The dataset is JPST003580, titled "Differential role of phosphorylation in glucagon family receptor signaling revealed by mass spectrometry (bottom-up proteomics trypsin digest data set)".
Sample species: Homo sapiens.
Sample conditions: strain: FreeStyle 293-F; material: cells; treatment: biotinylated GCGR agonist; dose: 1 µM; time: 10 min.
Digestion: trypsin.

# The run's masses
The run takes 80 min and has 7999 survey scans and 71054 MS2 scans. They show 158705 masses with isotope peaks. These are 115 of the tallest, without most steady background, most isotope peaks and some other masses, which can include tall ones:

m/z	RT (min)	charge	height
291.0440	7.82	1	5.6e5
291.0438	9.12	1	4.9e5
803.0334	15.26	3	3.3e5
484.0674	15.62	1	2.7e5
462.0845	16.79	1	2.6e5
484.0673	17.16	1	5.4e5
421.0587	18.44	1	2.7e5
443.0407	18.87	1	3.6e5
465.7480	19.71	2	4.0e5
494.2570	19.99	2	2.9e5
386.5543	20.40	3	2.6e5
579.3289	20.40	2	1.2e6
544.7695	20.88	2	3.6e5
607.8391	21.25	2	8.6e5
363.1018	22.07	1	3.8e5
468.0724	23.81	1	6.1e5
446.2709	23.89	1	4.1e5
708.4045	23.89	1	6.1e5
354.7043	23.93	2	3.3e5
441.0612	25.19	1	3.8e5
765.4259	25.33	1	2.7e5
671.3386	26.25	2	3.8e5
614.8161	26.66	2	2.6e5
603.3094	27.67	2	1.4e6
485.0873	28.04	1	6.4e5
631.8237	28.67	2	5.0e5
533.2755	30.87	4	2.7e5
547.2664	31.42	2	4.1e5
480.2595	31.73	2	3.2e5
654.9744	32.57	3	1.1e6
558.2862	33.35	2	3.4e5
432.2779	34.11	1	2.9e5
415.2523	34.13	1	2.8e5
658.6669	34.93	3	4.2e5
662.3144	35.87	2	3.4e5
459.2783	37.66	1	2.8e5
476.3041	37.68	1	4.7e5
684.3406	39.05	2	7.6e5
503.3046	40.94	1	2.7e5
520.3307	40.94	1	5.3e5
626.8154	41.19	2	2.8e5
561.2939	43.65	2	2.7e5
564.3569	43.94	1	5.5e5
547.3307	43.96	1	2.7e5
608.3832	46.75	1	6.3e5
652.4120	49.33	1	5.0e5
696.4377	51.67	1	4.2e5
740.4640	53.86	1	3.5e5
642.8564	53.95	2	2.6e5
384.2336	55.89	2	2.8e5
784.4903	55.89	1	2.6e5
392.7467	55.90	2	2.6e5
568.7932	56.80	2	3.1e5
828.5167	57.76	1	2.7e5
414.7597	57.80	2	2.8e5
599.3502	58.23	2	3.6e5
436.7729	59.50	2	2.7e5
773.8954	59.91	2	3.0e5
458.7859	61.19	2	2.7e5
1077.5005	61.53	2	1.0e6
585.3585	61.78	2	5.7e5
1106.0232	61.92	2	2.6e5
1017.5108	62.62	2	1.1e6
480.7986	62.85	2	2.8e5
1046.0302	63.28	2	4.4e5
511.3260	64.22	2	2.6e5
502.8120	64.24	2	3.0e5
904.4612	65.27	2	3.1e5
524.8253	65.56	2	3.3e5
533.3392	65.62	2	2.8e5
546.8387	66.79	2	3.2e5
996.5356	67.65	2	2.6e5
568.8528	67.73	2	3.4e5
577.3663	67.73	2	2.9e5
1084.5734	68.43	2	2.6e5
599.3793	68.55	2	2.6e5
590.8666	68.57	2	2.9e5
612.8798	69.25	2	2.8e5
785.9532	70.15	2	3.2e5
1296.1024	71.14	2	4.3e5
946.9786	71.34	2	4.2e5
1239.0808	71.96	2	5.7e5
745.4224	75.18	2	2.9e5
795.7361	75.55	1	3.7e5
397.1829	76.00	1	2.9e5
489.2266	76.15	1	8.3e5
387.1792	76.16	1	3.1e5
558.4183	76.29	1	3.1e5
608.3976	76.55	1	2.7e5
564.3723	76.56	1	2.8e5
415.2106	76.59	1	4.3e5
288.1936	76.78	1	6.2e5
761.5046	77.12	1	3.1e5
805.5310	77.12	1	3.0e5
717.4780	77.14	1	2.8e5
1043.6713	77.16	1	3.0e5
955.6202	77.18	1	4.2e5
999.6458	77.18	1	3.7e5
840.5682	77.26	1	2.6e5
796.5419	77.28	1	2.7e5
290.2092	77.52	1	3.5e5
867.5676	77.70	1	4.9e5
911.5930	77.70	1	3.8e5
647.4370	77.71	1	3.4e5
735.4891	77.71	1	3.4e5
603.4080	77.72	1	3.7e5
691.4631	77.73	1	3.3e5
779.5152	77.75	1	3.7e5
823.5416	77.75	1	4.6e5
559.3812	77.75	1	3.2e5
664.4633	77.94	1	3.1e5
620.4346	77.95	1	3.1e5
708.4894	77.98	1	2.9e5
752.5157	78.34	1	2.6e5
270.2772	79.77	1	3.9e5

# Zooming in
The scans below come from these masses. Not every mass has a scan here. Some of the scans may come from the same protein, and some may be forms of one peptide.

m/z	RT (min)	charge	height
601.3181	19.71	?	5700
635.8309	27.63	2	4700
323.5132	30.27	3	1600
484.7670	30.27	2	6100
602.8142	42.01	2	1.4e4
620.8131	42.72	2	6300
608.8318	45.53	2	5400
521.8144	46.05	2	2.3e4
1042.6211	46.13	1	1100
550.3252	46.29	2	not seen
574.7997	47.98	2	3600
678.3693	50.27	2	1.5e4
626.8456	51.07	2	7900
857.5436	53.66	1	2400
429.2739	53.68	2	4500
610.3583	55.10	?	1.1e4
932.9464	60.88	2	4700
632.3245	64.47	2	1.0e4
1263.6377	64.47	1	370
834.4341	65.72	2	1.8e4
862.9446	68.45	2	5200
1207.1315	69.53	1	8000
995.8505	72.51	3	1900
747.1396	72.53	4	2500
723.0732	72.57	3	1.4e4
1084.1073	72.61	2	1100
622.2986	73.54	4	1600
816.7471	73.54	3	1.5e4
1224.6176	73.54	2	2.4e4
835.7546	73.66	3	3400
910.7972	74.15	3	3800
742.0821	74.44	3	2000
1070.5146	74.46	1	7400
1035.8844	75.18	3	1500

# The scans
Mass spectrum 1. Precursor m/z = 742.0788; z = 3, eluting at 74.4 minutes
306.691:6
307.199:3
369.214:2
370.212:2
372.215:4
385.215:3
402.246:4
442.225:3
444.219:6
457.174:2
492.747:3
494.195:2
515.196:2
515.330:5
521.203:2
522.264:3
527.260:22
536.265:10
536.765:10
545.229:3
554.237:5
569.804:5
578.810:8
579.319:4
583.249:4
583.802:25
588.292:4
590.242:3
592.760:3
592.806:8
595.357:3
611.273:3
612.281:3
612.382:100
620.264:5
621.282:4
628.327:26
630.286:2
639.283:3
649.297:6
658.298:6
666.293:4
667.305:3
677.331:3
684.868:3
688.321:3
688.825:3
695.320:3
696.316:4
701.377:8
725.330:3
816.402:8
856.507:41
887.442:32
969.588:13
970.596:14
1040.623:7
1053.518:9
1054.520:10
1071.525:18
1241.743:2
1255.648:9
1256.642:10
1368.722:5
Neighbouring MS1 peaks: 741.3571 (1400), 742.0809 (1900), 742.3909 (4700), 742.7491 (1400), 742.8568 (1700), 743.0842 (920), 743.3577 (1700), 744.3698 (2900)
What each peak is: {"y3 +VQR": 402.25, "y4 +I": 515.33, "y5 +P": 612.38, "y5^2": 306.69, "y6^2 +M": 372.22, "y7 +I": 856.51, "y8 +L": 969.59, "y9 +A": 1040.62, "b4": 588.29, "b5 +I": 701.38, "b6 +D": 816.40, "b7 +A": 887.44, "b7^2": 444.22, "b8^2 +P": 492.75, "b9 +S": 1071.53, "b9^2": 536.27, "b10^2 +L": 592.81, "b11 +A": 1255.65, "b11^2": 628.33, "b12 +L": 1368.72, "b12^2": 684.87, "y3-NH3": 385.22, "y5-NH3": 595.36, "b9-H2O": 1053.52, "b9-H2O^2": 527.26, "b10-H2O^2": 583.80, "APSL internal": 369.21, "b9^2 isotope": 536.77, "y8 isotope": 970.60, "b9-H2O isotope": 1054.52, "b11 isotope": 1256.64}
ID: FVH[Carbamidomethyl]FIDAPSLALIMPIVQR
Estimated confidence: 0.45
Also possible: [Carbamidomethyl]-FVHFIDAPSLALIMPIVQR 0.15

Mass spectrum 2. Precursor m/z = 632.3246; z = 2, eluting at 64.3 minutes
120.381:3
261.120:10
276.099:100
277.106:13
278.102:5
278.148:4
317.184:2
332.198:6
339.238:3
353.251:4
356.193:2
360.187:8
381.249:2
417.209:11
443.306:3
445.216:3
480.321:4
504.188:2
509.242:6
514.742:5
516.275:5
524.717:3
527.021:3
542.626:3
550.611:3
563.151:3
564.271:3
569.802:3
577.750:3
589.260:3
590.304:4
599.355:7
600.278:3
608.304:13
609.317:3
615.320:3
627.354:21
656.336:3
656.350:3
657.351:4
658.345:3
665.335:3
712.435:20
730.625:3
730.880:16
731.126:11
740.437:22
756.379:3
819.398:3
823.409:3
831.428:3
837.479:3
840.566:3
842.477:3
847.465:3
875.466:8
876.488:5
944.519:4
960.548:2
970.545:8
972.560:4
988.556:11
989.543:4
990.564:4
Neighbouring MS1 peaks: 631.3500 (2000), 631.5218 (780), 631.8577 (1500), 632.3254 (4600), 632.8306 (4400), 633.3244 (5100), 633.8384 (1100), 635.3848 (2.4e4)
What each peak is: {"y2 +PC[Carbamidomethyl]": 276.10, "y6": 656.35, "b4": 509.24, "b5 +V": 608.30, "b6 +G": 665.34, "b8 +PI": 875.47, "b9 +I": 988.56, "b5-H2O": 590.30, "b9-H2O": 970.55, "GPII internal": 381.25, "PYVGPI internal": 627.35}
ID: FTPYVGPIIPC[Carbamidomethyl]
Estimated confidence: 0.98
Also possible: none

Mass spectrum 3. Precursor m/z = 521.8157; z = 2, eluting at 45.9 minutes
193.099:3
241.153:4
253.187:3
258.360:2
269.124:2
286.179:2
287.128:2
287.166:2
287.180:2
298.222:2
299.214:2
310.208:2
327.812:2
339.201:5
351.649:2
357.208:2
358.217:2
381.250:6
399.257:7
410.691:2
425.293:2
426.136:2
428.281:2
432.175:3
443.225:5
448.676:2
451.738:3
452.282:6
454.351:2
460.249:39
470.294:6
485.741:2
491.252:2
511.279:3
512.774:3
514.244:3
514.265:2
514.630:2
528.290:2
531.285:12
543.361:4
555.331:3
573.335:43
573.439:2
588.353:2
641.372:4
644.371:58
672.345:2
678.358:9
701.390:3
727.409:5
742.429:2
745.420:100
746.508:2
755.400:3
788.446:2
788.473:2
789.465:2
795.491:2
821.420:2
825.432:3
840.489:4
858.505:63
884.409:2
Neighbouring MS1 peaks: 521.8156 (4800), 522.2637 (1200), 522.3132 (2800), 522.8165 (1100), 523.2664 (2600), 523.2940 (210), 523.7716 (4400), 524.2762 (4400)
What each peak is: {"y4": 460.25, "y5 +L": 573.34, "y5^2": 287.17, "y6 +A": 644.37, "y7 +T": 745.42, "y8 +I": 858.51, "b4": 399.26, "b5 +A": 470.29, "y4-NH3": 443.23, "y5-H2O": 555.33, "y7-H2O": 727.41, "y8-H2O": 840.49, "b4-H2O": 381.25, "b5-H2O": 452.28}
ID: AIITALGVER
Estimated confidence: 0.99
Also possible: none

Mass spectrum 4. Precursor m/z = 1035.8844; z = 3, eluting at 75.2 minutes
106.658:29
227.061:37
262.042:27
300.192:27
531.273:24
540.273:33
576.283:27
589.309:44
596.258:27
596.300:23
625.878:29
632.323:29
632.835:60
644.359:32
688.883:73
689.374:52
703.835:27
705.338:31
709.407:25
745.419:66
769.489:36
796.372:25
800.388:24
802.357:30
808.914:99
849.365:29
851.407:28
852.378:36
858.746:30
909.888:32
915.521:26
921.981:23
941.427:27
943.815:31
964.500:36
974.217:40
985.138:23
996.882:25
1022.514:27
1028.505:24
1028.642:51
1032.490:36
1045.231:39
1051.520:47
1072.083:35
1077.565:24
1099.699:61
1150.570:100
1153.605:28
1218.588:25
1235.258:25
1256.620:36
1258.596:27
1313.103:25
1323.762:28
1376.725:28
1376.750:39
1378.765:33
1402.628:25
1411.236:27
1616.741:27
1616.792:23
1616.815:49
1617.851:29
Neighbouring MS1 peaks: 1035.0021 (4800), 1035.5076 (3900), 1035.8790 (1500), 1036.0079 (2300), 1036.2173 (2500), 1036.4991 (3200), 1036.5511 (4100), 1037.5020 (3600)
What each peak is: {"y4": 589.31, "y6 +FD": 851.41, "y7 +L": 964.50, "y13": 1616.82, "y13^2": 808.91, "y15^2 +LL": 921.98, "b3 +VIS": 300.19, "b11": 1150.57, "b13 +LL": 1376.75, "y13-NH3^2": 800.39, "b5-H2O": 576.28, "PQLEQ internal": 596.30}
ID: VISMYAETAIALLLPQLEQGLFDDLWR
Estimated confidence: 0.90
Also possible: none

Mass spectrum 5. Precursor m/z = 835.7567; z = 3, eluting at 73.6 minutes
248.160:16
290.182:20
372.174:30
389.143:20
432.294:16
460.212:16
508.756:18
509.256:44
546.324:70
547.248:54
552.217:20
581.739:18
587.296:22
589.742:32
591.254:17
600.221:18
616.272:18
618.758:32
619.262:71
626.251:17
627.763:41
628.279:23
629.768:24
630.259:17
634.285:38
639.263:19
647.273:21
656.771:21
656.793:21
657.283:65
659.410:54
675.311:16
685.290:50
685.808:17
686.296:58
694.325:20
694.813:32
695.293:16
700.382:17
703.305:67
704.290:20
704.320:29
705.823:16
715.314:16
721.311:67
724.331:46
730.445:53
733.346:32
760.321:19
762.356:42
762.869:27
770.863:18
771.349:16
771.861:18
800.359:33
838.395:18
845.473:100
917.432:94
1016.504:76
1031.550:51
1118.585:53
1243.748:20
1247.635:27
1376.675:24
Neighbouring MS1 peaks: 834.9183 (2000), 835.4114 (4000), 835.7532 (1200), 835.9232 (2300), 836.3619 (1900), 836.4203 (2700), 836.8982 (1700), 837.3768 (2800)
What each peak is: {"y2 +TK": 248.16, "y5 +NAI": 546.32, "y6 +L": 659.41, "y7 +A": 730.45, "y8 +D": 845.47, "y9 +W": 1031.55, "y10 +S": 1118.59, "y11 +E": 1247.64, "y12 +E": 1376.68, "b4": 547.25, "b5 +S": 634.29, "b6 +S": 721.31, "b8 +PV": 917.43, "b9 +V": 1016.50, "b5-H2O": 616.27, "b6-H2O": 703.31, "b6-NH3": 704.29, "b7-H2O": 800.36, "a2": 290.18, "LEE internal": 372.17, "SWD internal": 389.14}
ID: [Carbamidomethyl]-LFNDSSPVVLEESWDALNAITK
Estimated confidence: 0.60
Also possible: none

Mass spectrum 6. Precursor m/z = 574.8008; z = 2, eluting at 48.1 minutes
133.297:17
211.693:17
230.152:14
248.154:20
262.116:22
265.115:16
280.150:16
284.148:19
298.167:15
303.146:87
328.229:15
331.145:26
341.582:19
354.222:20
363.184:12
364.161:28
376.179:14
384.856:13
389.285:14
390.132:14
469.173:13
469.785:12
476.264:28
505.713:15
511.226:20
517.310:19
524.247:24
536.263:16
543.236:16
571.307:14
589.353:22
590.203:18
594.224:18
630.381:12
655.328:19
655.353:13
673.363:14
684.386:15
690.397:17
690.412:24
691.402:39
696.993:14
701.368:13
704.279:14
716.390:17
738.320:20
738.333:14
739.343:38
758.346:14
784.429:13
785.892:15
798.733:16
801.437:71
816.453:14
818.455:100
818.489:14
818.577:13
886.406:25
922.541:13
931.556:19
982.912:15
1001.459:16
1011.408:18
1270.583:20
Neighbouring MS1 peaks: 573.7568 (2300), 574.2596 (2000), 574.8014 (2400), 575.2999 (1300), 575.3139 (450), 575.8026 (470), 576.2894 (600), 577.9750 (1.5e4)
What each peak is: {"y2 +TK": 248.15, "y3 +D": 363.18, "y4 +L": 476.26, "y5 +L": 589.35, "y6 +T": 690.40, "y7 +Q": 818.46, "y8 +L": 931.56, "b2 +[Carbamidomethyl]-C[Carbamidomethyl]L": 331.15, "y2-H2O": 230.15, "y6-NH3": 673.36, "y7-NH3": 801.44, "b5-H2O": 655.33, "a2": 303.15}
ID: [Carbamidomethyl]-C[Carbamidomethyl]LQTLLDTK
Estimated confidence: 0.85
Also possible: none

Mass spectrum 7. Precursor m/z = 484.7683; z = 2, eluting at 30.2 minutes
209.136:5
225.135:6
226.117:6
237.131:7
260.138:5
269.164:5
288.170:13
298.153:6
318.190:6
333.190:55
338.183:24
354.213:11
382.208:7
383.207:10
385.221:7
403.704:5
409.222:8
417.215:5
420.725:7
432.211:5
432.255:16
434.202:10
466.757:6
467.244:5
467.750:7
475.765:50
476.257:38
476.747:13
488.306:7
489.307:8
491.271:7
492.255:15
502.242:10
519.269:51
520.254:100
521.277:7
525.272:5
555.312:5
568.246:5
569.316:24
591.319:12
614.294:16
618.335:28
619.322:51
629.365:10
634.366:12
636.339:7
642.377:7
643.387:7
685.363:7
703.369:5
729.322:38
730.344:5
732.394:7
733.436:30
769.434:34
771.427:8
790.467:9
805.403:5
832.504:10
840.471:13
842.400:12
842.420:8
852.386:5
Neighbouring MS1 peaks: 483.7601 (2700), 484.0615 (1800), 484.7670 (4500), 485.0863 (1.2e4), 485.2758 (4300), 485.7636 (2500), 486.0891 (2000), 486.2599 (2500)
What each peak is: {"y2 +WK": 333.19, "y3 +V": 432.26, "y4 +H": 569.32, "y6 +SL": 769.43, "y6^2": 385.22, "y7 +A": 840.47, "b6": 636.34, "b4-H2O": 382.21, "b5-H2O": 519.27, "b5-NH3": 520.25, "b5-H2O^2": 260.14, "b6-H2O": 618.34, "b6-NH3": 619.32, "b7-NH3": 805.40, "precursor-H2O^2": 475.77, "precursor-NH3^2": 476.26, "HV-CO internal": 209.14, "HV internal": 237.13, "SLH internal": 338.18}
ID: QASLHVWK
Estimated confidence: 0.98
Also possible: none

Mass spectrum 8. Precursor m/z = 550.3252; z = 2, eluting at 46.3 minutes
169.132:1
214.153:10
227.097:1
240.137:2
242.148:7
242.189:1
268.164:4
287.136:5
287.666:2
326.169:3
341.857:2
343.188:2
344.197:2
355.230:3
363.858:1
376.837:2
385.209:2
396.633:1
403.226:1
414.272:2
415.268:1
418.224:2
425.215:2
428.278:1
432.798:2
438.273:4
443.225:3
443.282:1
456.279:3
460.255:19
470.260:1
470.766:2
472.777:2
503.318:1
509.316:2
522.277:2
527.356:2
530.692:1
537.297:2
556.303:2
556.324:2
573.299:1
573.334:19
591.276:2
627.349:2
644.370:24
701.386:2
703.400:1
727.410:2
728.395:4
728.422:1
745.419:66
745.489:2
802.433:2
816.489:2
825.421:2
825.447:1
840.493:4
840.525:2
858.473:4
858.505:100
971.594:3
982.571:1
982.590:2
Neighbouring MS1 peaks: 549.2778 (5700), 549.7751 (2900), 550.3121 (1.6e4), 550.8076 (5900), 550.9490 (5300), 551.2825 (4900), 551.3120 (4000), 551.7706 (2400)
Compared with scan 3, this peptide measures about 57.02 Da heavier. The peaks in common include that scan's y4, y5, y6, y7 and y8. Moved by the same mass: scan 3's b4 to 456.28.
What each peak is: {"y3 +VER": 403.23, "y4 +G": 460.26, "y5 +L": 573.33, "y6 +A": 644.37, "y7 +T": 745.42, "y8 +I": 858.51, "y9 +I": 971.59, "b2 +[Carbamidomethyl]-AI": 242.15, "b3 +I": 355.23, "b4 +T": 456.28, "y2-NH3": 287.14, "y4-NH3": 443.23, "y5-NH3": 556.30, "y6-NH3": 627.35, "y7-H2O": 727.41, "y7-NH3": 728.40, "y8-H2O": 840.49, "b4-H2O": 438.27, "b5-H2O": 509.32, "a2": 214.15}
ID: [Carbamidomethyl]-AIITALGVER
Estimated confidence: 0.85
Also possible: none

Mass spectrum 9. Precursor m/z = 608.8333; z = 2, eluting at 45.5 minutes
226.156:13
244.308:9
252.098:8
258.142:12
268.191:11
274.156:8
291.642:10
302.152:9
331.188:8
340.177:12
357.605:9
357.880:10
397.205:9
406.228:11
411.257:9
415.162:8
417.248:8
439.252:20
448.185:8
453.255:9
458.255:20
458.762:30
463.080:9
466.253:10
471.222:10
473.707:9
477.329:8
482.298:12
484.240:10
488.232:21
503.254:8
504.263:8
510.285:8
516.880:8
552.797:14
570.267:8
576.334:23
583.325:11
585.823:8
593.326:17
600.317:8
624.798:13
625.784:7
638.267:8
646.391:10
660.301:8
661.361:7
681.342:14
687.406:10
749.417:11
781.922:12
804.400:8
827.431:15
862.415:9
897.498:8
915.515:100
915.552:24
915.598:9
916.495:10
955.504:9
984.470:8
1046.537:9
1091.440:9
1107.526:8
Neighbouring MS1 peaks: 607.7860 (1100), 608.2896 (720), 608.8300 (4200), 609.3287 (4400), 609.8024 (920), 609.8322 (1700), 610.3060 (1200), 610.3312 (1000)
What each peak is: {"y4": 406.23, "y6 +VA": 576.33, "y9 +PEI": 915.52, "y9^2": 458.26, "y10 +M": 1046.54, "b2 +[Carbamidomethyl]-LM": 302.15, "y9-H2O": 897.50, "a2": 274.16, "precursor-NH3^2": 600.32, "PEIV internal": 439.25, "MPEI internal": 471.22}
ID: [Carbamidomethyl]-LMPEIVATASK
Estimated confidence: 0.35
Also possible: none

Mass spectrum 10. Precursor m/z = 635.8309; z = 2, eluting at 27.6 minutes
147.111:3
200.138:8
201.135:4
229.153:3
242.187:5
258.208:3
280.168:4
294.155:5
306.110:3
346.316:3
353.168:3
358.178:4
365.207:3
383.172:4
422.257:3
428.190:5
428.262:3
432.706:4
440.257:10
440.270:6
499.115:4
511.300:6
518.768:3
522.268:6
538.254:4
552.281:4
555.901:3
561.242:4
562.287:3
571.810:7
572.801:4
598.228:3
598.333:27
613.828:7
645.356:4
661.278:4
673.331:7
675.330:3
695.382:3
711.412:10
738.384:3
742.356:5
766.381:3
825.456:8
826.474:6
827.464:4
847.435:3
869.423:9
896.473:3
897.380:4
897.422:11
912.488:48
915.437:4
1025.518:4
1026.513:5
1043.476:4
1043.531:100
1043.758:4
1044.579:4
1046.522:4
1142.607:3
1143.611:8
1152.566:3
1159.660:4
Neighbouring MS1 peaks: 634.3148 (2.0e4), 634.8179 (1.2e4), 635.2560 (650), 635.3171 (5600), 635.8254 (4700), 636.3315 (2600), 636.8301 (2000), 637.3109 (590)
What each peak is: {"y1 +K": 147.11, "y4 +HGV": 440.26, "y5 +A": 511.30, "y6 +S": 598.33, "y7 +L": 711.41, "y8 +N": 825.46, "y9 +S": 912.49, "y10 +M": 1043.53, "y10^2": 522.27, "y11 +V": 1142.61, "y11^2": 571.81, "b6": 673.33, "y2-NH3": 229.15, "y10-H2O": 1025.52, "y10-NH3": 1026.51, "b4-H2O": 428.19, "b7-H2O": 742.36, "a2": 200.14, "HGV internal": 294.16}
ID: [Carbamidomethyl]-AVMSNLSAHGVK
Estimated confidence: 0.85
Also possible: none

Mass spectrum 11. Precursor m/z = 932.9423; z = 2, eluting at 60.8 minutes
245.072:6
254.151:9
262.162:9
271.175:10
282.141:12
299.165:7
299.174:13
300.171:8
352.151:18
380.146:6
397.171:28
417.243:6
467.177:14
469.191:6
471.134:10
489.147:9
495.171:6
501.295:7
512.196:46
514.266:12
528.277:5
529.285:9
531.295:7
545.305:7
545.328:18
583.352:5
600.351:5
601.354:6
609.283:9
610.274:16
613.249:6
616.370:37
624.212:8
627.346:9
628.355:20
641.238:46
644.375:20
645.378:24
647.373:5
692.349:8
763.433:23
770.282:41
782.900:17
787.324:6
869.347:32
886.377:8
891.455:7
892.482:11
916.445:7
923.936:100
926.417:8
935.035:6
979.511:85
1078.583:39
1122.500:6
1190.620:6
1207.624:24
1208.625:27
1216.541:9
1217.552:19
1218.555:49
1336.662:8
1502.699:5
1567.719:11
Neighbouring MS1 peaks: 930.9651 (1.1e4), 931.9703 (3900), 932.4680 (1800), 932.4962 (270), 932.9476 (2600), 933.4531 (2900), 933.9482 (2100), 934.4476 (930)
What each peak is: nothing assigned
ID: unidentified

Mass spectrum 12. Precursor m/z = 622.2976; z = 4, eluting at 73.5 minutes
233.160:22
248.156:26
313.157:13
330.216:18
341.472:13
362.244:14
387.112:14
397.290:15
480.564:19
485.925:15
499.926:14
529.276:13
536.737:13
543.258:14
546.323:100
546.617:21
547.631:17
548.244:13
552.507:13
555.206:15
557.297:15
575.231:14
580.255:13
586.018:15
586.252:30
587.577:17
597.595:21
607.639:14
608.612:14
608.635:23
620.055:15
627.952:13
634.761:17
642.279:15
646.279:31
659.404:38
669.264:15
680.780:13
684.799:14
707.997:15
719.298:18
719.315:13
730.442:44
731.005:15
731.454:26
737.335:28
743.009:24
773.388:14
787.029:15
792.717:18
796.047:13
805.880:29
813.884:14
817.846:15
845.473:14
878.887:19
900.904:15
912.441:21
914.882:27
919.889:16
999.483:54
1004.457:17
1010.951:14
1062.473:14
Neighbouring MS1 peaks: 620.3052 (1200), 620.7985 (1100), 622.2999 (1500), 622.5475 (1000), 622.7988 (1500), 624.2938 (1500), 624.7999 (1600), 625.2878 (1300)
What each peak is: {"y2 +TK": 248.16, "y5 +NAI": 546.32, "y6 +L": 659.40, "y7 +A": 730.44, "y8 +D": 845.47, "y14^2": 813.88, "b6-H2O": 646.28, "a2": 233.16}
ID: LFNDSSPVVLEESWDALNAITK with a calcium ion in place of two protons (+37.947 Da) (unlocalised)
Estimated confidence: 0.40
Also possible: none

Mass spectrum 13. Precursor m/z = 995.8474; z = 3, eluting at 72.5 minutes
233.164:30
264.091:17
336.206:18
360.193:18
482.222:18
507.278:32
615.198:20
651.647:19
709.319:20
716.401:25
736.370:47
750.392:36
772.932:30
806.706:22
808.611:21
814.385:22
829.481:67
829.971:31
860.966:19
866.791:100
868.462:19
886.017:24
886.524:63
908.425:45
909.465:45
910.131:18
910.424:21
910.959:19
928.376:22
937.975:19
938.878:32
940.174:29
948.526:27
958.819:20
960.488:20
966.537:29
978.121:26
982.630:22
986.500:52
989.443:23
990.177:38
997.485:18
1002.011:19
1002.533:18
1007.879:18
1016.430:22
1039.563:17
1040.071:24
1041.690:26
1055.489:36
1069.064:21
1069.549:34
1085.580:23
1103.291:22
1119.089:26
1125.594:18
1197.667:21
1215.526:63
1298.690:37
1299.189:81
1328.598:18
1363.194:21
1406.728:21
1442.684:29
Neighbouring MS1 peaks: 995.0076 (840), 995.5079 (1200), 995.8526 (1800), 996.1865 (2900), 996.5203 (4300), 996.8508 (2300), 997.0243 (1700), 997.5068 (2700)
What each peak is: {"y6": 736.37, "y8 +GD": 908.43, "y9 +F": 1055.49, "y10 +C[Carbamidomethyl]": 1215.53, "y11 +L": 1328.60, "y18^2": 1069.55, "y19^2 +V": 1119.09, "y22^2 +PYV": 1298.69, "y23^2 +E": 1363.19, "b10": 1197.67, "b12^2 +PH": 716.40, "b13^2 +L": 772.93, "b14^2 +L": 829.48, "b15^2 +L": 886.02, "b17^2 +C[Carbamidomethyl]F": 1039.56, "b19^2 +GD": 1125.59, "a2": 233.16, "precursor-NH3^3": 990.18, "PYV internal": 360.19, "b17^2 isotope": 1040.07, "y22^2 isotope": 1299.19}
ID: LFEPYVVHVLPHLLLC[Carbamidomethyl]FGDGNQYVR
Estimated confidence: 0.99
Also possible: none

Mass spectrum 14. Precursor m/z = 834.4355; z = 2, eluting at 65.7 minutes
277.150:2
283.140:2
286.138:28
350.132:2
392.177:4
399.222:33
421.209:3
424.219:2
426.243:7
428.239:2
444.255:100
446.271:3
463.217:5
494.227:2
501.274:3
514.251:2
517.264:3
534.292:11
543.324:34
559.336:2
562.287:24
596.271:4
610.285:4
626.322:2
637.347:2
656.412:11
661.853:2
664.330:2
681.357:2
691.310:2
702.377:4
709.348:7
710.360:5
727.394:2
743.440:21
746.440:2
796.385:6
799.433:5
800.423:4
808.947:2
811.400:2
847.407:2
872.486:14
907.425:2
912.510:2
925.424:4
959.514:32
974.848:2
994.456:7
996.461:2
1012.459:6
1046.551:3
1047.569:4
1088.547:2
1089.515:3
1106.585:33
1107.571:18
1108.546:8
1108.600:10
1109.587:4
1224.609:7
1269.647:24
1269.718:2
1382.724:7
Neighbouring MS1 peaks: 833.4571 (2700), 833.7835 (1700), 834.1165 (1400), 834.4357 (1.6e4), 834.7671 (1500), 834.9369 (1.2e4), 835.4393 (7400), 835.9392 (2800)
What each peak is: {"y4": 444.26, "y5 +V": 543.32, "y6 +L": 656.41, "y7 +S": 743.44, "y8 +E": 872.49, "y9 +S": 959.51, "y10 +F": 1106.59, "y11 +Y": 1269.65, "y12 +L": 1382.72, "b3 +DAV": 286.14, "b4 +L": 399.22, "b5 +Y": 562.29, "b6 +F": 709.35, "b7 +S": 796.39, "b8 +E": 925.42, "b9 +S": 1012.46, "b11 +LV": 1224.61, "y4-H2O": 426.24, "y11-H2O^2": 626.32, "b8-H2O": 907.43, "b9-H2O": 994.46, "a5": 534.29, "a6": 681.36, "LYF internal": 424.22}
ID: DAVLYFSESLVPTAR
Estimated confidence: 0.99
Also possible: none

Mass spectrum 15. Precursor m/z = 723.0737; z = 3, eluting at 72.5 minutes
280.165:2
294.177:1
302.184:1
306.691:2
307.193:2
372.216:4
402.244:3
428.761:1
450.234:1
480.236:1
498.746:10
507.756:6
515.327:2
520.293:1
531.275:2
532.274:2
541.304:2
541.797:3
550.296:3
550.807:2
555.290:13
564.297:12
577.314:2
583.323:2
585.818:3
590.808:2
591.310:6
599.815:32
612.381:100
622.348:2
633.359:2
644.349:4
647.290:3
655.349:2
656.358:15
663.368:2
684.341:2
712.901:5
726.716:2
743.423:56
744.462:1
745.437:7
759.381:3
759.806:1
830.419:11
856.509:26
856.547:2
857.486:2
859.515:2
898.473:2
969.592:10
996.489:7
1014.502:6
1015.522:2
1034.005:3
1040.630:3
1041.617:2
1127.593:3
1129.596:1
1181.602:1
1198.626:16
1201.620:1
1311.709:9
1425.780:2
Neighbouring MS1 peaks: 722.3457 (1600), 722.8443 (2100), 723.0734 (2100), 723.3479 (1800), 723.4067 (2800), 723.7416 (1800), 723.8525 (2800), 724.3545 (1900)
What each peak is: {"y3 +VQR": 402.24, "y4 +I": 515.33, "y5 +P": 612.38, "y5^2": 306.69, "y6 +M": 743.42, "y6^2": 372.22, "y7 +I": 856.51, "y7^2": 428.76, "y8 +L": 969.59, "y9 +A": 1040.63, "b4": 531.28, "b5 +I": 644.35, "b6 +D": 759.38, "b7 +A": 830.42, "b9 +PS": 1014.50, "b9^2": 507.76, "b10 +L": 1127.59, "b10^2": 564.30, "b11 +A": 1198.63, "b11^2": 599.82, "b12 +L": 1311.71, "b12^2": 656.36, "b13^2 +I": 712.90, "b9-H2O": 996.49, "b9-H2O^2": 498.75, "b10-H2O^2": 555.29, "b11-H2O^2": 590.81}
ID: FVHFIDAPSLALIMPIVQR
Estimated confidence: 0.99
Also possible: none

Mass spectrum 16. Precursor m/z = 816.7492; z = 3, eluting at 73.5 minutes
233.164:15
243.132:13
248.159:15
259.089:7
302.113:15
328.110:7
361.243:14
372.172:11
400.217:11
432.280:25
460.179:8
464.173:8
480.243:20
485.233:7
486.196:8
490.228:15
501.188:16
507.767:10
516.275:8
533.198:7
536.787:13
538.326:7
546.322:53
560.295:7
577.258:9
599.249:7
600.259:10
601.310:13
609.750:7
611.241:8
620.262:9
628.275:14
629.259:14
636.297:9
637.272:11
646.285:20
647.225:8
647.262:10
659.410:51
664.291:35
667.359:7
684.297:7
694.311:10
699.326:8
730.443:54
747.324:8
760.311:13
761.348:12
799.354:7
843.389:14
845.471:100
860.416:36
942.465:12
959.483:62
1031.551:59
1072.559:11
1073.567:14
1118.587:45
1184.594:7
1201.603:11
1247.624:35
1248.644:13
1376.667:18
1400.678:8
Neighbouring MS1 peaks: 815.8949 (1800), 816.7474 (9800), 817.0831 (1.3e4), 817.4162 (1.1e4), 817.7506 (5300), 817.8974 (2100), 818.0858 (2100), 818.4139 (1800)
What each peak is: {"y2 +TK": 248.16, "y3 +I": 361.24, "y4 +A": 432.28, "y5 +N": 546.32, "y6 +L": 659.41, "y7 +A": 730.44, "y8 +D": 845.47, "y9 +W": 1031.55, "y9^2": 516.28, "y10 +S": 1118.59, "y11 +E": 1247.62, "y12 +E": 1376.67, "b4": 490.23, "b5 +S": 577.26, "b6 +S": 664.29, "b7 +P": 761.35, "b8 +V": 860.42, "b9 +V": 959.48, "b10 +L": 1072.56, "b11 +E": 1201.60, "y9-NH3^2": 507.77, "b6-H2O": 646.29, "b6-NH3": 647.26, "b8-NH3": 843.39, "b9-NH3": 942.47, "b11-NH3": 1184.59, "a2": 233.16, "a6": 636.30, "LE internal": 243.13, "EE internal": 259.09, "WD internal": 302.11, "NAIT internal": 400.22, "SWDA internal": 460.18, "FNDS internal": 464.17, "PVVLE internal": 538.33, "b10 isotope": 1073.57}
ID: LFNDSSPVVLEESWDALNAITK
Estimated confidence: 0.99
Also possible: none

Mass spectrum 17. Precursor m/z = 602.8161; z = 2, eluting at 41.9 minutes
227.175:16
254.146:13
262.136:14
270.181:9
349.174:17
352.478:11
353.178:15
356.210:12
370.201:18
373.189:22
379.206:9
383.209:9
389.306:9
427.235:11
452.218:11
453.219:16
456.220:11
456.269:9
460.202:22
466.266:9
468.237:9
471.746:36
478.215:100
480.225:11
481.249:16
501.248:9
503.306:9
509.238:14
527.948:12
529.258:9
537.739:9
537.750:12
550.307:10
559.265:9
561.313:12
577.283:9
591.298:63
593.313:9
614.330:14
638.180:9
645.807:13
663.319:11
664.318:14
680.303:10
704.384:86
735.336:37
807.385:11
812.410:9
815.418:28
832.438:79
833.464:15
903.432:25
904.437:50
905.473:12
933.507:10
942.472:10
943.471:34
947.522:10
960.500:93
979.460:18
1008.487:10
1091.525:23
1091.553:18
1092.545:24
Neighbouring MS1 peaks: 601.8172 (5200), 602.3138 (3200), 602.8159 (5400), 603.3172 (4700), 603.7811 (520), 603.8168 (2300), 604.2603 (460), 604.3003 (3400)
What each peak is: {"y2 +DK": 262.14, "y3 +S": 349.17, "y4 +E": 478.22, "y5 +L": 591.30, "y6 +L": 704.38, "y7 +Q": 832.44, "y8 +Q": 960.50, "y9 +M": 1091.55, "b3 +LMQ": 373.19, "b4 +Q": 501.25, "b5 +L": 614.33, "y4-H2O": 460.20, "y7-NH3": 815.42, "y8-H2O": 942.47, "y8-NH3": 943.47, "y8-H2O^2": 471.75, "y9-NH3^2": 537.75, "LL internal": 227.18}
ID: LMQQLLESDK
Estimated confidence: 0.99
Also possible: none

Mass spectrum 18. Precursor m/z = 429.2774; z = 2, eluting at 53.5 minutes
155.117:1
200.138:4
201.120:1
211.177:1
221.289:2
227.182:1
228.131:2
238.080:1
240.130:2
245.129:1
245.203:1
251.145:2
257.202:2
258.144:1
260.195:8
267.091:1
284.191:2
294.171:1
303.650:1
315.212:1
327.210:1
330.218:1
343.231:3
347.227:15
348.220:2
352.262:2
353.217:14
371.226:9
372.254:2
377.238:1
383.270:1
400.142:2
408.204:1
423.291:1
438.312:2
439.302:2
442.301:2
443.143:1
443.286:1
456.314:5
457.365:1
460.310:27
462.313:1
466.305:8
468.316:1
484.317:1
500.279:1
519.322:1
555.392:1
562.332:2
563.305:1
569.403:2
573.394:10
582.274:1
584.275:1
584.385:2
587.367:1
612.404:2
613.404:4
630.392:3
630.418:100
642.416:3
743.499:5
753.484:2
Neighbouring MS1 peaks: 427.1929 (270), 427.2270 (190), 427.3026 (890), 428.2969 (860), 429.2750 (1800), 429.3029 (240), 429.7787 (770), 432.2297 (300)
What each peak is: {"y2 +LK": 260.20, "y3 +S": 347.23, "y4 +L": 460.31, "y5 +I": 573.39, "y6 +G": 630.42, "y7 +L": 743.50, "y7^2": 372.25, "b2 +[Carbamidomethyl]-GL": 228.13, "y4-H2O": 442.30, "y4-NH3": 443.29, "y6-H2O": 612.40, "a2": 200.14, "GILS internal": 371.23}
ID: [Carbamidomethyl]-GLGILSLK
Estimated confidence: 0.90
Also possible: none

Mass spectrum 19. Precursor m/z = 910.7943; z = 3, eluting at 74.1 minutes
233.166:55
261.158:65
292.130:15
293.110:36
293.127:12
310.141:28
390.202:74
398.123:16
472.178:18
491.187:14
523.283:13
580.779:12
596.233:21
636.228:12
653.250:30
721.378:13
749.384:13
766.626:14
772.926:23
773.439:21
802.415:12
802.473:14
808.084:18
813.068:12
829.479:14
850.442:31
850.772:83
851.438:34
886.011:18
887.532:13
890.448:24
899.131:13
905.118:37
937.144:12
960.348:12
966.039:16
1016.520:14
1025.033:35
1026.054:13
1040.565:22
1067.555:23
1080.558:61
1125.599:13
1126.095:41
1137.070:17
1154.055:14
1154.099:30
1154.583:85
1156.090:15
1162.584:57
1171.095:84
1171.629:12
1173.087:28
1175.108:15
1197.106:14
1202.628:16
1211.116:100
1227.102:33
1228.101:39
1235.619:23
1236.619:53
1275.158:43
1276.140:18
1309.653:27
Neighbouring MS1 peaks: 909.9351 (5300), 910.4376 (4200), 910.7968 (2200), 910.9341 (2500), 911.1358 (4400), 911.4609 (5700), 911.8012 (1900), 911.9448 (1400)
Against scan 13, the neutral mass is about 255.16 Da lighter. Recurring here: that scan's b13^2, b14^2, b15^2 and b19^2. Shifted by that mass, divided by the ion's charge: scan 13's y8 to 653.25 (y6 here), y10 to 960.35 (y8 here), y22^2 to 1171.10 (y20^2 here), y23^2 to 1235.62 (y21^2 here).
What each peak is: {"y2 +QY": 310.14, "y5 +DGN": 596.23, "y6 +G": 653.25, "y8 +C[Carbamidomethyl]F": 960.35, "y20^2": 1171.10, "y21^2 +E": 1235.62, "b2 +LF": 261.16, "b3 +E": 390.20, "b6 +PYV": 749.38, "b13^2": 772.93, "b14^2 +L": 829.48, "b15^2 +L": 886.01, "b16^2 +C[Carbamidomethyl]": 966.04, "b19^2 +FGD": 1125.60, "b20^2 +G": 1154.10, "b21^2 +N": 1211.12, "b22^2 +Q": 1275.16, "y2-H2O": 292.13, "y2-NH3": 293.11, "y6-NH3": 636.23, "y20-NH3^2": 1162.58, "y21-NH3^2": 1227.10, "b21-NH3^2": 1202.63, "a2": 233.17, "precursor-NH3^3": 905.12}
ID: LFEPYVVHVLPHLLLC[Carbamidomethyl]FGDGNQY
Estimated confidence: 0.99
Also possible: none

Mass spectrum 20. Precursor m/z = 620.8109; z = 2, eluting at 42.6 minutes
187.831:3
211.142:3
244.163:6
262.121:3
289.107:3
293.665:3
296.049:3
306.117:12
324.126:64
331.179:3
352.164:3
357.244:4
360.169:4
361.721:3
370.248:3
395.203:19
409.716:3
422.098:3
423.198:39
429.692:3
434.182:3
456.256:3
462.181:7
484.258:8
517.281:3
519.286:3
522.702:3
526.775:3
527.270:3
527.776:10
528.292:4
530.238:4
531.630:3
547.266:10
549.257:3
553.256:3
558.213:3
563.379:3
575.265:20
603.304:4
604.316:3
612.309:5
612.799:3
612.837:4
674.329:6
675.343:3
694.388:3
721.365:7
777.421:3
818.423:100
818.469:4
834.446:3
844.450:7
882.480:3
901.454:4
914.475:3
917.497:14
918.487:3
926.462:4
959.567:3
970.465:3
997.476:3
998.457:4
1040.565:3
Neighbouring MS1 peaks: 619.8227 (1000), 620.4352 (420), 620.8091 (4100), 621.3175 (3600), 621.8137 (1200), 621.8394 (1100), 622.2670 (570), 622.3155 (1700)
What each peak is: {"y2 +PK": 244.16, "y3 +L": 357.24, "y4 +C[Carbamidomethyl]": 517.28, "y6 +GF": 721.37, "y7 +P": 818.42, "y7^2": 409.72, "y8 +V": 917.50, "y9^2 +H": 527.78, "b3 +GEH": 324.13, "b4 +V": 423.20, "b9": 997.48, "b3-H2O": 306.12, "a4": 395.20, "precursor-NH3^2": 612.31, "LP internal": 211.14, "PGFC[Carbamidomethyl] internal": 462.18, "PGFC[Carbamidomethyl]L internal": 575.27}
ID: GEHVPGFC[Carbamidomethyl]LPK
Estimated confidence: 0.99
Also possible: none

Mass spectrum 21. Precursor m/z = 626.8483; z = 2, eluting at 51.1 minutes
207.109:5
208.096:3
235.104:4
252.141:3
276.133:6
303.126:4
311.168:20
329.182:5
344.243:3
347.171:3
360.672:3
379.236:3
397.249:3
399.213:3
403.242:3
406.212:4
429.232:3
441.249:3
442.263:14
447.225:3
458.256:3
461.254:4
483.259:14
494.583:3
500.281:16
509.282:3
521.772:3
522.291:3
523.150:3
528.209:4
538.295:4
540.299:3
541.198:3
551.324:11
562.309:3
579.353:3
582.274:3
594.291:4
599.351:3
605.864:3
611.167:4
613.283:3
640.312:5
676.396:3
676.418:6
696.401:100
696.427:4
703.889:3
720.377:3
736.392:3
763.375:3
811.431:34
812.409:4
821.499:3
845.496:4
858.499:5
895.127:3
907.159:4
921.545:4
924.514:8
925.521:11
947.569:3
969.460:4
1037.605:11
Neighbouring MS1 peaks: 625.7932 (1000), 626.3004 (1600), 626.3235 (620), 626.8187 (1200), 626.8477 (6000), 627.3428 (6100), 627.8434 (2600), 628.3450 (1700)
What each peak is: {"y4": 500.28, "y5 +V": 599.35, "y6 +P": 696.40, "y7 +D": 811.43, "y7^2": 406.21, "y8 +L": 924.51, "y9 +L": 1037.61, "b3 +[Carbamidomethyl]-ASL": 329.18, "b4 +L": 442.26, "y4-NH3": 483.26, "b3-H2O": 311.17, "SLLD internal": 429.23, "PVPEV internal": 522.29}
ID: [Carbamidomethyl]-ASLLDPVPEVR
Estimated confidence: 0.70
Also possible: none

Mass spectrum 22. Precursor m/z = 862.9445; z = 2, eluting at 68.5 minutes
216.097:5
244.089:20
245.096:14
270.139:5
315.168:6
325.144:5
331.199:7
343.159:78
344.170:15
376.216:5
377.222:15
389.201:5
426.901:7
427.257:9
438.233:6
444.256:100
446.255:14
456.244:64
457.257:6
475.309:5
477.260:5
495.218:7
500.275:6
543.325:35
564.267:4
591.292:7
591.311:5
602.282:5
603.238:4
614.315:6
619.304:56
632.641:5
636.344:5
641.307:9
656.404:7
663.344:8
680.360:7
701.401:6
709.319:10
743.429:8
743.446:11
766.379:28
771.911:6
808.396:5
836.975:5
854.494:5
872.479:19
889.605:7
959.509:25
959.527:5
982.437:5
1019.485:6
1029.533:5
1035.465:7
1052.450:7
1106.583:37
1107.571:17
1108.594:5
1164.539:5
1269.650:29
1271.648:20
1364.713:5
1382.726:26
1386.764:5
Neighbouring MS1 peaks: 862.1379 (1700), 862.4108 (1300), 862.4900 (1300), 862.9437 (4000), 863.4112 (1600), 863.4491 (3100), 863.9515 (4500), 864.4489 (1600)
Relative to scan 14, the neutral mass is about 57.02 Da heavier. Shared peaks include that scan's y5, y6, y7, y8, y9, y10, y11 and y12. Moved by the same mass: that scan's b3 to 343.16, b4 to 456.24, b5 to 619.30, b6 to 766.38, b8 to 982.44.
What each peak is: {"y4": 444.26, "y5 +V": 543.33, "y6 +L": 656.40, "y7 +S": 743.45, "y8 +E": 872.48, "y9 +S": 959.51, "y10 +F": 1106.58, "y11 +Y": 1269.65, "y12 +L": 1382.73, "b2 +[Carbamidomethyl]-DA": 244.09, "b3 +V": 343.16, "b4 +L": 456.24, "b5 +Y": 619.30, "b6 +F": 766.38, "b8 +SE": 982.44, "y12-H2O": 1364.71, "b3-H2O": 325.14, "b4-H2O": 438.23, "b10-H2O": 1164.54, "a2": 216.10, "a3": 315.17, "a5": 591.31}
ID: [Carbamidomethyl]-DAVLYFSESLVPTAR
Estimated confidence: 0.70
Also possible: none

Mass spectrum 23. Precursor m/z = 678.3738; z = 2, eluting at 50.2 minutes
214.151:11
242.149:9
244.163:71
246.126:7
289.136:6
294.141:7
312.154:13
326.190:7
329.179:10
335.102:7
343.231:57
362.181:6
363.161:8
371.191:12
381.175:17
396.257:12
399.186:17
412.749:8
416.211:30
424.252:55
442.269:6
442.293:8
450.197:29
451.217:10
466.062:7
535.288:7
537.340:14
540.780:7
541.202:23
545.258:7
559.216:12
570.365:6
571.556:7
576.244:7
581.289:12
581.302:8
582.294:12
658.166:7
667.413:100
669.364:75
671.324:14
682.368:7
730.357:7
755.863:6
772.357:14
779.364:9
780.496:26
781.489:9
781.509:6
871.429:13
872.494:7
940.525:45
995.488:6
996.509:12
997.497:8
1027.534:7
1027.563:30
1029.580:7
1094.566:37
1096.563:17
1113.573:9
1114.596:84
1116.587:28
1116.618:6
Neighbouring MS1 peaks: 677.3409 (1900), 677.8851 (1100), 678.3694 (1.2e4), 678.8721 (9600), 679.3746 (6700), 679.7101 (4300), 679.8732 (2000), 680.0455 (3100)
What each peak is: {"y2 +PK": 244.16, "y3 +V": 343.23, "y5 +NI": 570.37, "y6 +P": 667.41, "y7 +L": 780.50, "y8 +C[Carbamidomethyl]": 940.53, "y9 +S": 1027.56, "y10 +S": 1114.60, "b2 +QL": 242.15, "b3 +S": 329.18, "b4 +S": 416.21, "b5 +C[Carbamidomethyl]": 576.24, "y10-H2O": 1096.56, "b3-NH3": 312.15, "b4-NH3": 399.19, "b5-NH3": 559.22, "b6-H2O": 671.32, "b9-H2O": 995.49, "b10-H2O": 1094.57, "a2": 214.15, "precursor-H2O^2": 669.36, "SSC[Carbamidomethyl] internal": 335.10, "PNIV internal": 424.25}
ID: QLSSC[Carbamidomethyl]LPNIVPK
Estimated confidence: 0.99
Also possible: none

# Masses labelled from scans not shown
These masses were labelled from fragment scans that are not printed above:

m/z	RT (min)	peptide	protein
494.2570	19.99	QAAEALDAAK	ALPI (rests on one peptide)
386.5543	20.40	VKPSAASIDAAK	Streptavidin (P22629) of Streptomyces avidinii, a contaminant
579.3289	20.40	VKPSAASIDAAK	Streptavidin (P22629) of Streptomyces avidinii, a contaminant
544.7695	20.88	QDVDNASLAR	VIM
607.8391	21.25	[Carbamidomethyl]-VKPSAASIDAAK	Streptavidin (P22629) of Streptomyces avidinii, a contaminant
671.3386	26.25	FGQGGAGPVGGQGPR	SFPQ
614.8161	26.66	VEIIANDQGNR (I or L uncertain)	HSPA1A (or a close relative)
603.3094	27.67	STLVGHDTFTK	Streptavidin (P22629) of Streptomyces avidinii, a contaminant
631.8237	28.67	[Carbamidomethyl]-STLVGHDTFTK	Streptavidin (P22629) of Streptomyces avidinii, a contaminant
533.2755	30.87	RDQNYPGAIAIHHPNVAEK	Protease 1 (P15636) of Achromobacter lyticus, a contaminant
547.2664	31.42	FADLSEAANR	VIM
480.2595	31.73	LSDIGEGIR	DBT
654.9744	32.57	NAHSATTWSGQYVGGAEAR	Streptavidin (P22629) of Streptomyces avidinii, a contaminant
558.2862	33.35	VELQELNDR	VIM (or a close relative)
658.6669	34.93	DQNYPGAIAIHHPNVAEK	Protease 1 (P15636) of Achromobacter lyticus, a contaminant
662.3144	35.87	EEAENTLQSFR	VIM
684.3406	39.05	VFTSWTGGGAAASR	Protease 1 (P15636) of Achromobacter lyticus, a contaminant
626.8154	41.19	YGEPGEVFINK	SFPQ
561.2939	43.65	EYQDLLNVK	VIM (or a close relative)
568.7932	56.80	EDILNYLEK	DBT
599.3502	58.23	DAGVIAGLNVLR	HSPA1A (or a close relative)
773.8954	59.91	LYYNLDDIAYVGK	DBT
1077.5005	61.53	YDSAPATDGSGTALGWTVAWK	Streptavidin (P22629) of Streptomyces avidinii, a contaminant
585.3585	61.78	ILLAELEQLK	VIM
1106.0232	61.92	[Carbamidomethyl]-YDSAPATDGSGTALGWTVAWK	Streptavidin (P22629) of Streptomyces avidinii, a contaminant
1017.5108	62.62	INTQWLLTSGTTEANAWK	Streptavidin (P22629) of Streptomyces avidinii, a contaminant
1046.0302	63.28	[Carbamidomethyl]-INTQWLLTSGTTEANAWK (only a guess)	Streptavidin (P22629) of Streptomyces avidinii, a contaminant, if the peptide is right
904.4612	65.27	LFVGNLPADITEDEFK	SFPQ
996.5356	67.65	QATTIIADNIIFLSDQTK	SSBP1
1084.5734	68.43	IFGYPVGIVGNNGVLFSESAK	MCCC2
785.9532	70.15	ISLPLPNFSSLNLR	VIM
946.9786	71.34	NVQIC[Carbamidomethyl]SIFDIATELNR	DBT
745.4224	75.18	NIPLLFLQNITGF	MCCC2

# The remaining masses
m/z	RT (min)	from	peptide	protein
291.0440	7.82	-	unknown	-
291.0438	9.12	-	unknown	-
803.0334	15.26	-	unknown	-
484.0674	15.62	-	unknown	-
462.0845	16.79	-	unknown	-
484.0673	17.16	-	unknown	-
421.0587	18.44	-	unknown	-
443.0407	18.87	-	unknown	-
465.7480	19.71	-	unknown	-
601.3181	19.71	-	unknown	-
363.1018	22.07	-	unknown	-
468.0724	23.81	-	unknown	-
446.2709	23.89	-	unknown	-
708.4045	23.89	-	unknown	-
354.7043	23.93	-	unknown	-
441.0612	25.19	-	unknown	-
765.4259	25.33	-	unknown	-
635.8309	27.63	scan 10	[Carbamidomethyl]-AVMSNLSAHGVK	GCN1
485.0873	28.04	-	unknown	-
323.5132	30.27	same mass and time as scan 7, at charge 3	QASLHVWK	GCN1
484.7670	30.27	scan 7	QASLHVWK	GCN1
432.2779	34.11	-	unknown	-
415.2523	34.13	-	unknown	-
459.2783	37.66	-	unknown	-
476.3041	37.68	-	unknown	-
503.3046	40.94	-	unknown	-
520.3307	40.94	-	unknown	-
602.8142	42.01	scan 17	LMQQLLESDK	GCN1
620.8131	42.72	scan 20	GEHVPGFC[Carbamidomethyl]LPK	GCN1
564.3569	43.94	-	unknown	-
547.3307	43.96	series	likely a PEG-type polymer or detergent, one of a series 44.026 Da apart in neutral mass	-
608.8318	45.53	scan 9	[Carbamidomethyl]-LMPEIVATASK (only a guess)	GCN1, if the peptide is right
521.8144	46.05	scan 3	AIITALGVER	GCN1
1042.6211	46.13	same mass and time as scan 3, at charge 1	AIITALGVER	GCN1
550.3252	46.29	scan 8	[Carbamidomethyl]-AIITALGVER	GCN1
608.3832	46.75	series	likely a PEG-type polymer or detergent, one of a series 44.026 Da apart in neutral mass	-
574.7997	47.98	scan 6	[Carbamidomethyl]-C[Carbamidomethyl]LQTLLDTK	GCN1
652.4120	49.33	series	likely a PEG-type polymer or detergent, one of a series 44.026 Da apart in neutral mass	-
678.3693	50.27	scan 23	QLSSC[Carbamidomethyl]LPNIVPK	GCN1
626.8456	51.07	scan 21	[Carbamidomethyl]-ASLLDPVPEVR (uncertain)	GCN1, if the peptide is right
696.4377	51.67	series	likely a PEG-type polymer or detergent, one of a series 44.026 Da apart in neutral mass	-
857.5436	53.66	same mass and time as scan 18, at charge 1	[Carbamidomethyl]-GLGILSLK	GCN1
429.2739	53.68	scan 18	[Carbamidomethyl]-GLGILSLK	GCN1
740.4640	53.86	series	likely a PEG-type polymer or detergent, one of a series 44.026 Da apart in neutral mass	-
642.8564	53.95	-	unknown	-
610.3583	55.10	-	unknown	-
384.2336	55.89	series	likely a PEG-type polymer or detergent, one of a series 44.026 Da apart in neutral mass	-
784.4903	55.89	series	likely a PEG-type polymer or detergent, one of a series 44.026 Da apart in neutral mass	-
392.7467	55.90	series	likely a PEG-type polymer or detergent, one of a series 44.026 Da apart in neutral mass	-
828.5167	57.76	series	likely a PEG-type polymer or detergent, one of a series 44.026 Da apart in neutral mass	-
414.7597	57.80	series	likely a PEG-type polymer or detergent, one of a series 44.026 Da apart in neutral mass	-
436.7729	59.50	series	likely a PEG-type polymer or detergent, one of a series 44.026 Da apart in neutral mass	-
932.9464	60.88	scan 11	unknown	-
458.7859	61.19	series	likely a PEG-type polymer or detergent, one of a series 44.026 Da apart in neutral mass	-
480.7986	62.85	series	likely a PEG-type polymer or detergent, one of a series 44.026 Da apart in neutral mass	-
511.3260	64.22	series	likely a PEG-type polymer or detergent, one of a series 44.026 Da apart in neutral mass	-
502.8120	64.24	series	likely a PEG-type polymer or detergent, one of a series 44.026 Da apart in neutral mass	-
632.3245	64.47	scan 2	FTPYVGPIIPC[Carbamidomethyl]	GCN1
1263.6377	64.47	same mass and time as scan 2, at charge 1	FTPYVGPIIPC[Carbamidomethyl]	GCN1
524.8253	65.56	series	likely a PEG-type polymer or detergent, one of a series 44.026 Da apart in neutral mass	-
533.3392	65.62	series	likely a PEG-type polymer or detergent, one of a series 44.026 Da apart in neutral mass	-
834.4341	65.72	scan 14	DAVLYFSESLVPTAR	GCN1
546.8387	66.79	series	likely a PEG-type polymer or detergent, one of a series 44.026 Da apart in neutral mass	-
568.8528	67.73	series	likely a PEG-type polymer or detergent, one of a series 44.026 Da apart in neutral mass	-
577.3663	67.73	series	likely a PEG-type polymer or detergent, one of a series 44.026 Da apart in neutral mass	-
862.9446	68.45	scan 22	[Carbamidomethyl]-DAVLYFSESLVPTAR (uncertain)	GCN1, if the peptide is right
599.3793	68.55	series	likely a PEG-type polymer or detergent, one of a series 44.026 Da apart in neutral mass	-
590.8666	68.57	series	likely a PEG-type polymer or detergent, one of a series 44.026 Da apart in neutral mass	-
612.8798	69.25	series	likely a PEG-type polymer or detergent, one of a series 44.026 Da apart in neutral mass	-
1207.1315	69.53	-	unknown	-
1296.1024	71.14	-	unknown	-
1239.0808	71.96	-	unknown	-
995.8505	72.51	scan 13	LFEPYVVHVLPHLLLC[Carbamidomethyl]FGDGNQYVR	GCN1
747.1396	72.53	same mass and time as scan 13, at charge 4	LFEPYVVHVLPHLLLC[Carbamidomethyl]FGDGNQYVR	GCN1
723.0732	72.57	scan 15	FVHFIDAPSLALIMPIVQR	GCN1
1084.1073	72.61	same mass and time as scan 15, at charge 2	FVHFIDAPSLALIMPIVQR	GCN1
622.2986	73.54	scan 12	LFNDSSPVVLEESWDALNAITK, carrying a calcium ion in place of two protons (+37.947 Da) at an undetermined site (only a guess)	GCN1, if the peptide is right
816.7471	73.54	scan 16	LFNDSSPVVLEESWDALNAITK	GCN1
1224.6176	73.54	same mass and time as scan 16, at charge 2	LFNDSSPVVLEESWDALNAITK	GCN1
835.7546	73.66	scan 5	[Carbamidomethyl]-LFNDSSPVVLEESWDALNAITK (uncertain)	GCN1, if the peptide is right
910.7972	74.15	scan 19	LFEPYVVHVLPHLLLC[Carbamidomethyl]FGDGNQY	GCN1
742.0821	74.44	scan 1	FVH[Carbamidomethyl]FIDAPSLALIMPIVQR (only a guess)	GCN1, if the peptide is right
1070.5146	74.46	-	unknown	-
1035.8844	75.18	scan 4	VISMYAETAIALLLPQLEQGLFDDLWR	GCN1
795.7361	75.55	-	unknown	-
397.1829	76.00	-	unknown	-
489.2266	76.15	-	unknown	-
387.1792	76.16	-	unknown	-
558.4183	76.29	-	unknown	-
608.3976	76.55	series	likely a PEG-type polymer or detergent, one of a series 44.026 Da apart in neutral mass	-
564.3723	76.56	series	likely a PEG-type polymer or detergent, one of a series 44.026 Da apart in neutral mass	-
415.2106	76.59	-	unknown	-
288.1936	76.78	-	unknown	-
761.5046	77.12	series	likely a PEG-type polymer or detergent, one of a series 44.026 Da apart in neutral mass	-
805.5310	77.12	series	likely a PEG-type polymer or detergent, one of a series 44.026 Da apart in neutral mass	-
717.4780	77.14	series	likely a PEG-type polymer or detergent, one of a series 44.026 Da apart in neutral mass	-
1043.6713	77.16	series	likely a PEG-type polymer or detergent, one of a series 44.026 Da apart in neutral mass	-
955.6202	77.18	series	likely a PEG-type polymer or detergent, one of a series 44.026 Da apart in neutral mass	-
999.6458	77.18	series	likely a PEG-type polymer or detergent, one of a series 44.026 Da apart in neutral mass	-
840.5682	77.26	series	likely a PEG-type polymer or detergent, one of a series 44.026 Da apart in neutral mass	-
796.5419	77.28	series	likely a PEG-type polymer or detergent, one of a series 44.026 Da apart in neutral mass	-
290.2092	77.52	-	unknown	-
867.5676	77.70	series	likely a PEG-type polymer or detergent, one of a series 44.026 Da apart in neutral mass	-
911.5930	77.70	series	likely a PEG-type polymer or detergent, one of a series 44.026 Da apart in neutral mass	-
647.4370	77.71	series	likely a PEG-type polymer or detergent, one of a series 44.026 Da apart in neutral mass	-
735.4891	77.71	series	likely a PEG-type polymer or detergent, one of a series 44.026 Da apart in neutral mass	-
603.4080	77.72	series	likely a PEG-type polymer or detergent, one of a series 44.026 Da apart in neutral mass	-
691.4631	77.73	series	likely a PEG-type polymer or detergent, one of a series 44.026 Da apart in neutral mass	-
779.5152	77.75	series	likely a PEG-type polymer or detergent, one of a series 44.026 Da apart in neutral mass	-
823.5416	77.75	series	likely a PEG-type polymer or detergent, one of a series 44.026 Da apart in neutral mass	-
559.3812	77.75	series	likely a PEG-type polymer or detergent, one of a series 44.026 Da apart in neutral mass	-
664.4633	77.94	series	likely a PEG-type polymer or detergent, one of a series 44.026 Da apart in neutral mass	-
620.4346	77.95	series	likely a PEG-type polymer or detergent, one of a series 44.026 Da apart in neutral mass	-
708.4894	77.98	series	likely a PEG-type polymer or detergent, one of a series 44.026 Da apart in neutral mass	-
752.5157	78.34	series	likely a PEG-type polymer or detergent, one of a series 44.026 Da apart in neutral mass	-
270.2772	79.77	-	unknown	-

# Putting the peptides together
- Scans 2, 3, 4, 6, 7, 8, 10, 13, 14, 15, 16, 17, 18, 19, 20 and 23: 15 peptides of Stalled ribosome sensor GCN1 (GCN1, Q92616). These scans cover residues 1381-1390, 1407-1414, 1452-1476, 1485-1496, 1531-1542, 1595-1622, 1771-1781, 1804-1830, 1872-1881, 1902-1909, 1997-2011, 2200-2221 and 2248-2258 of its 2671 residues. Scans 1, 5, 9, 12, 21 and 22 may belong here too.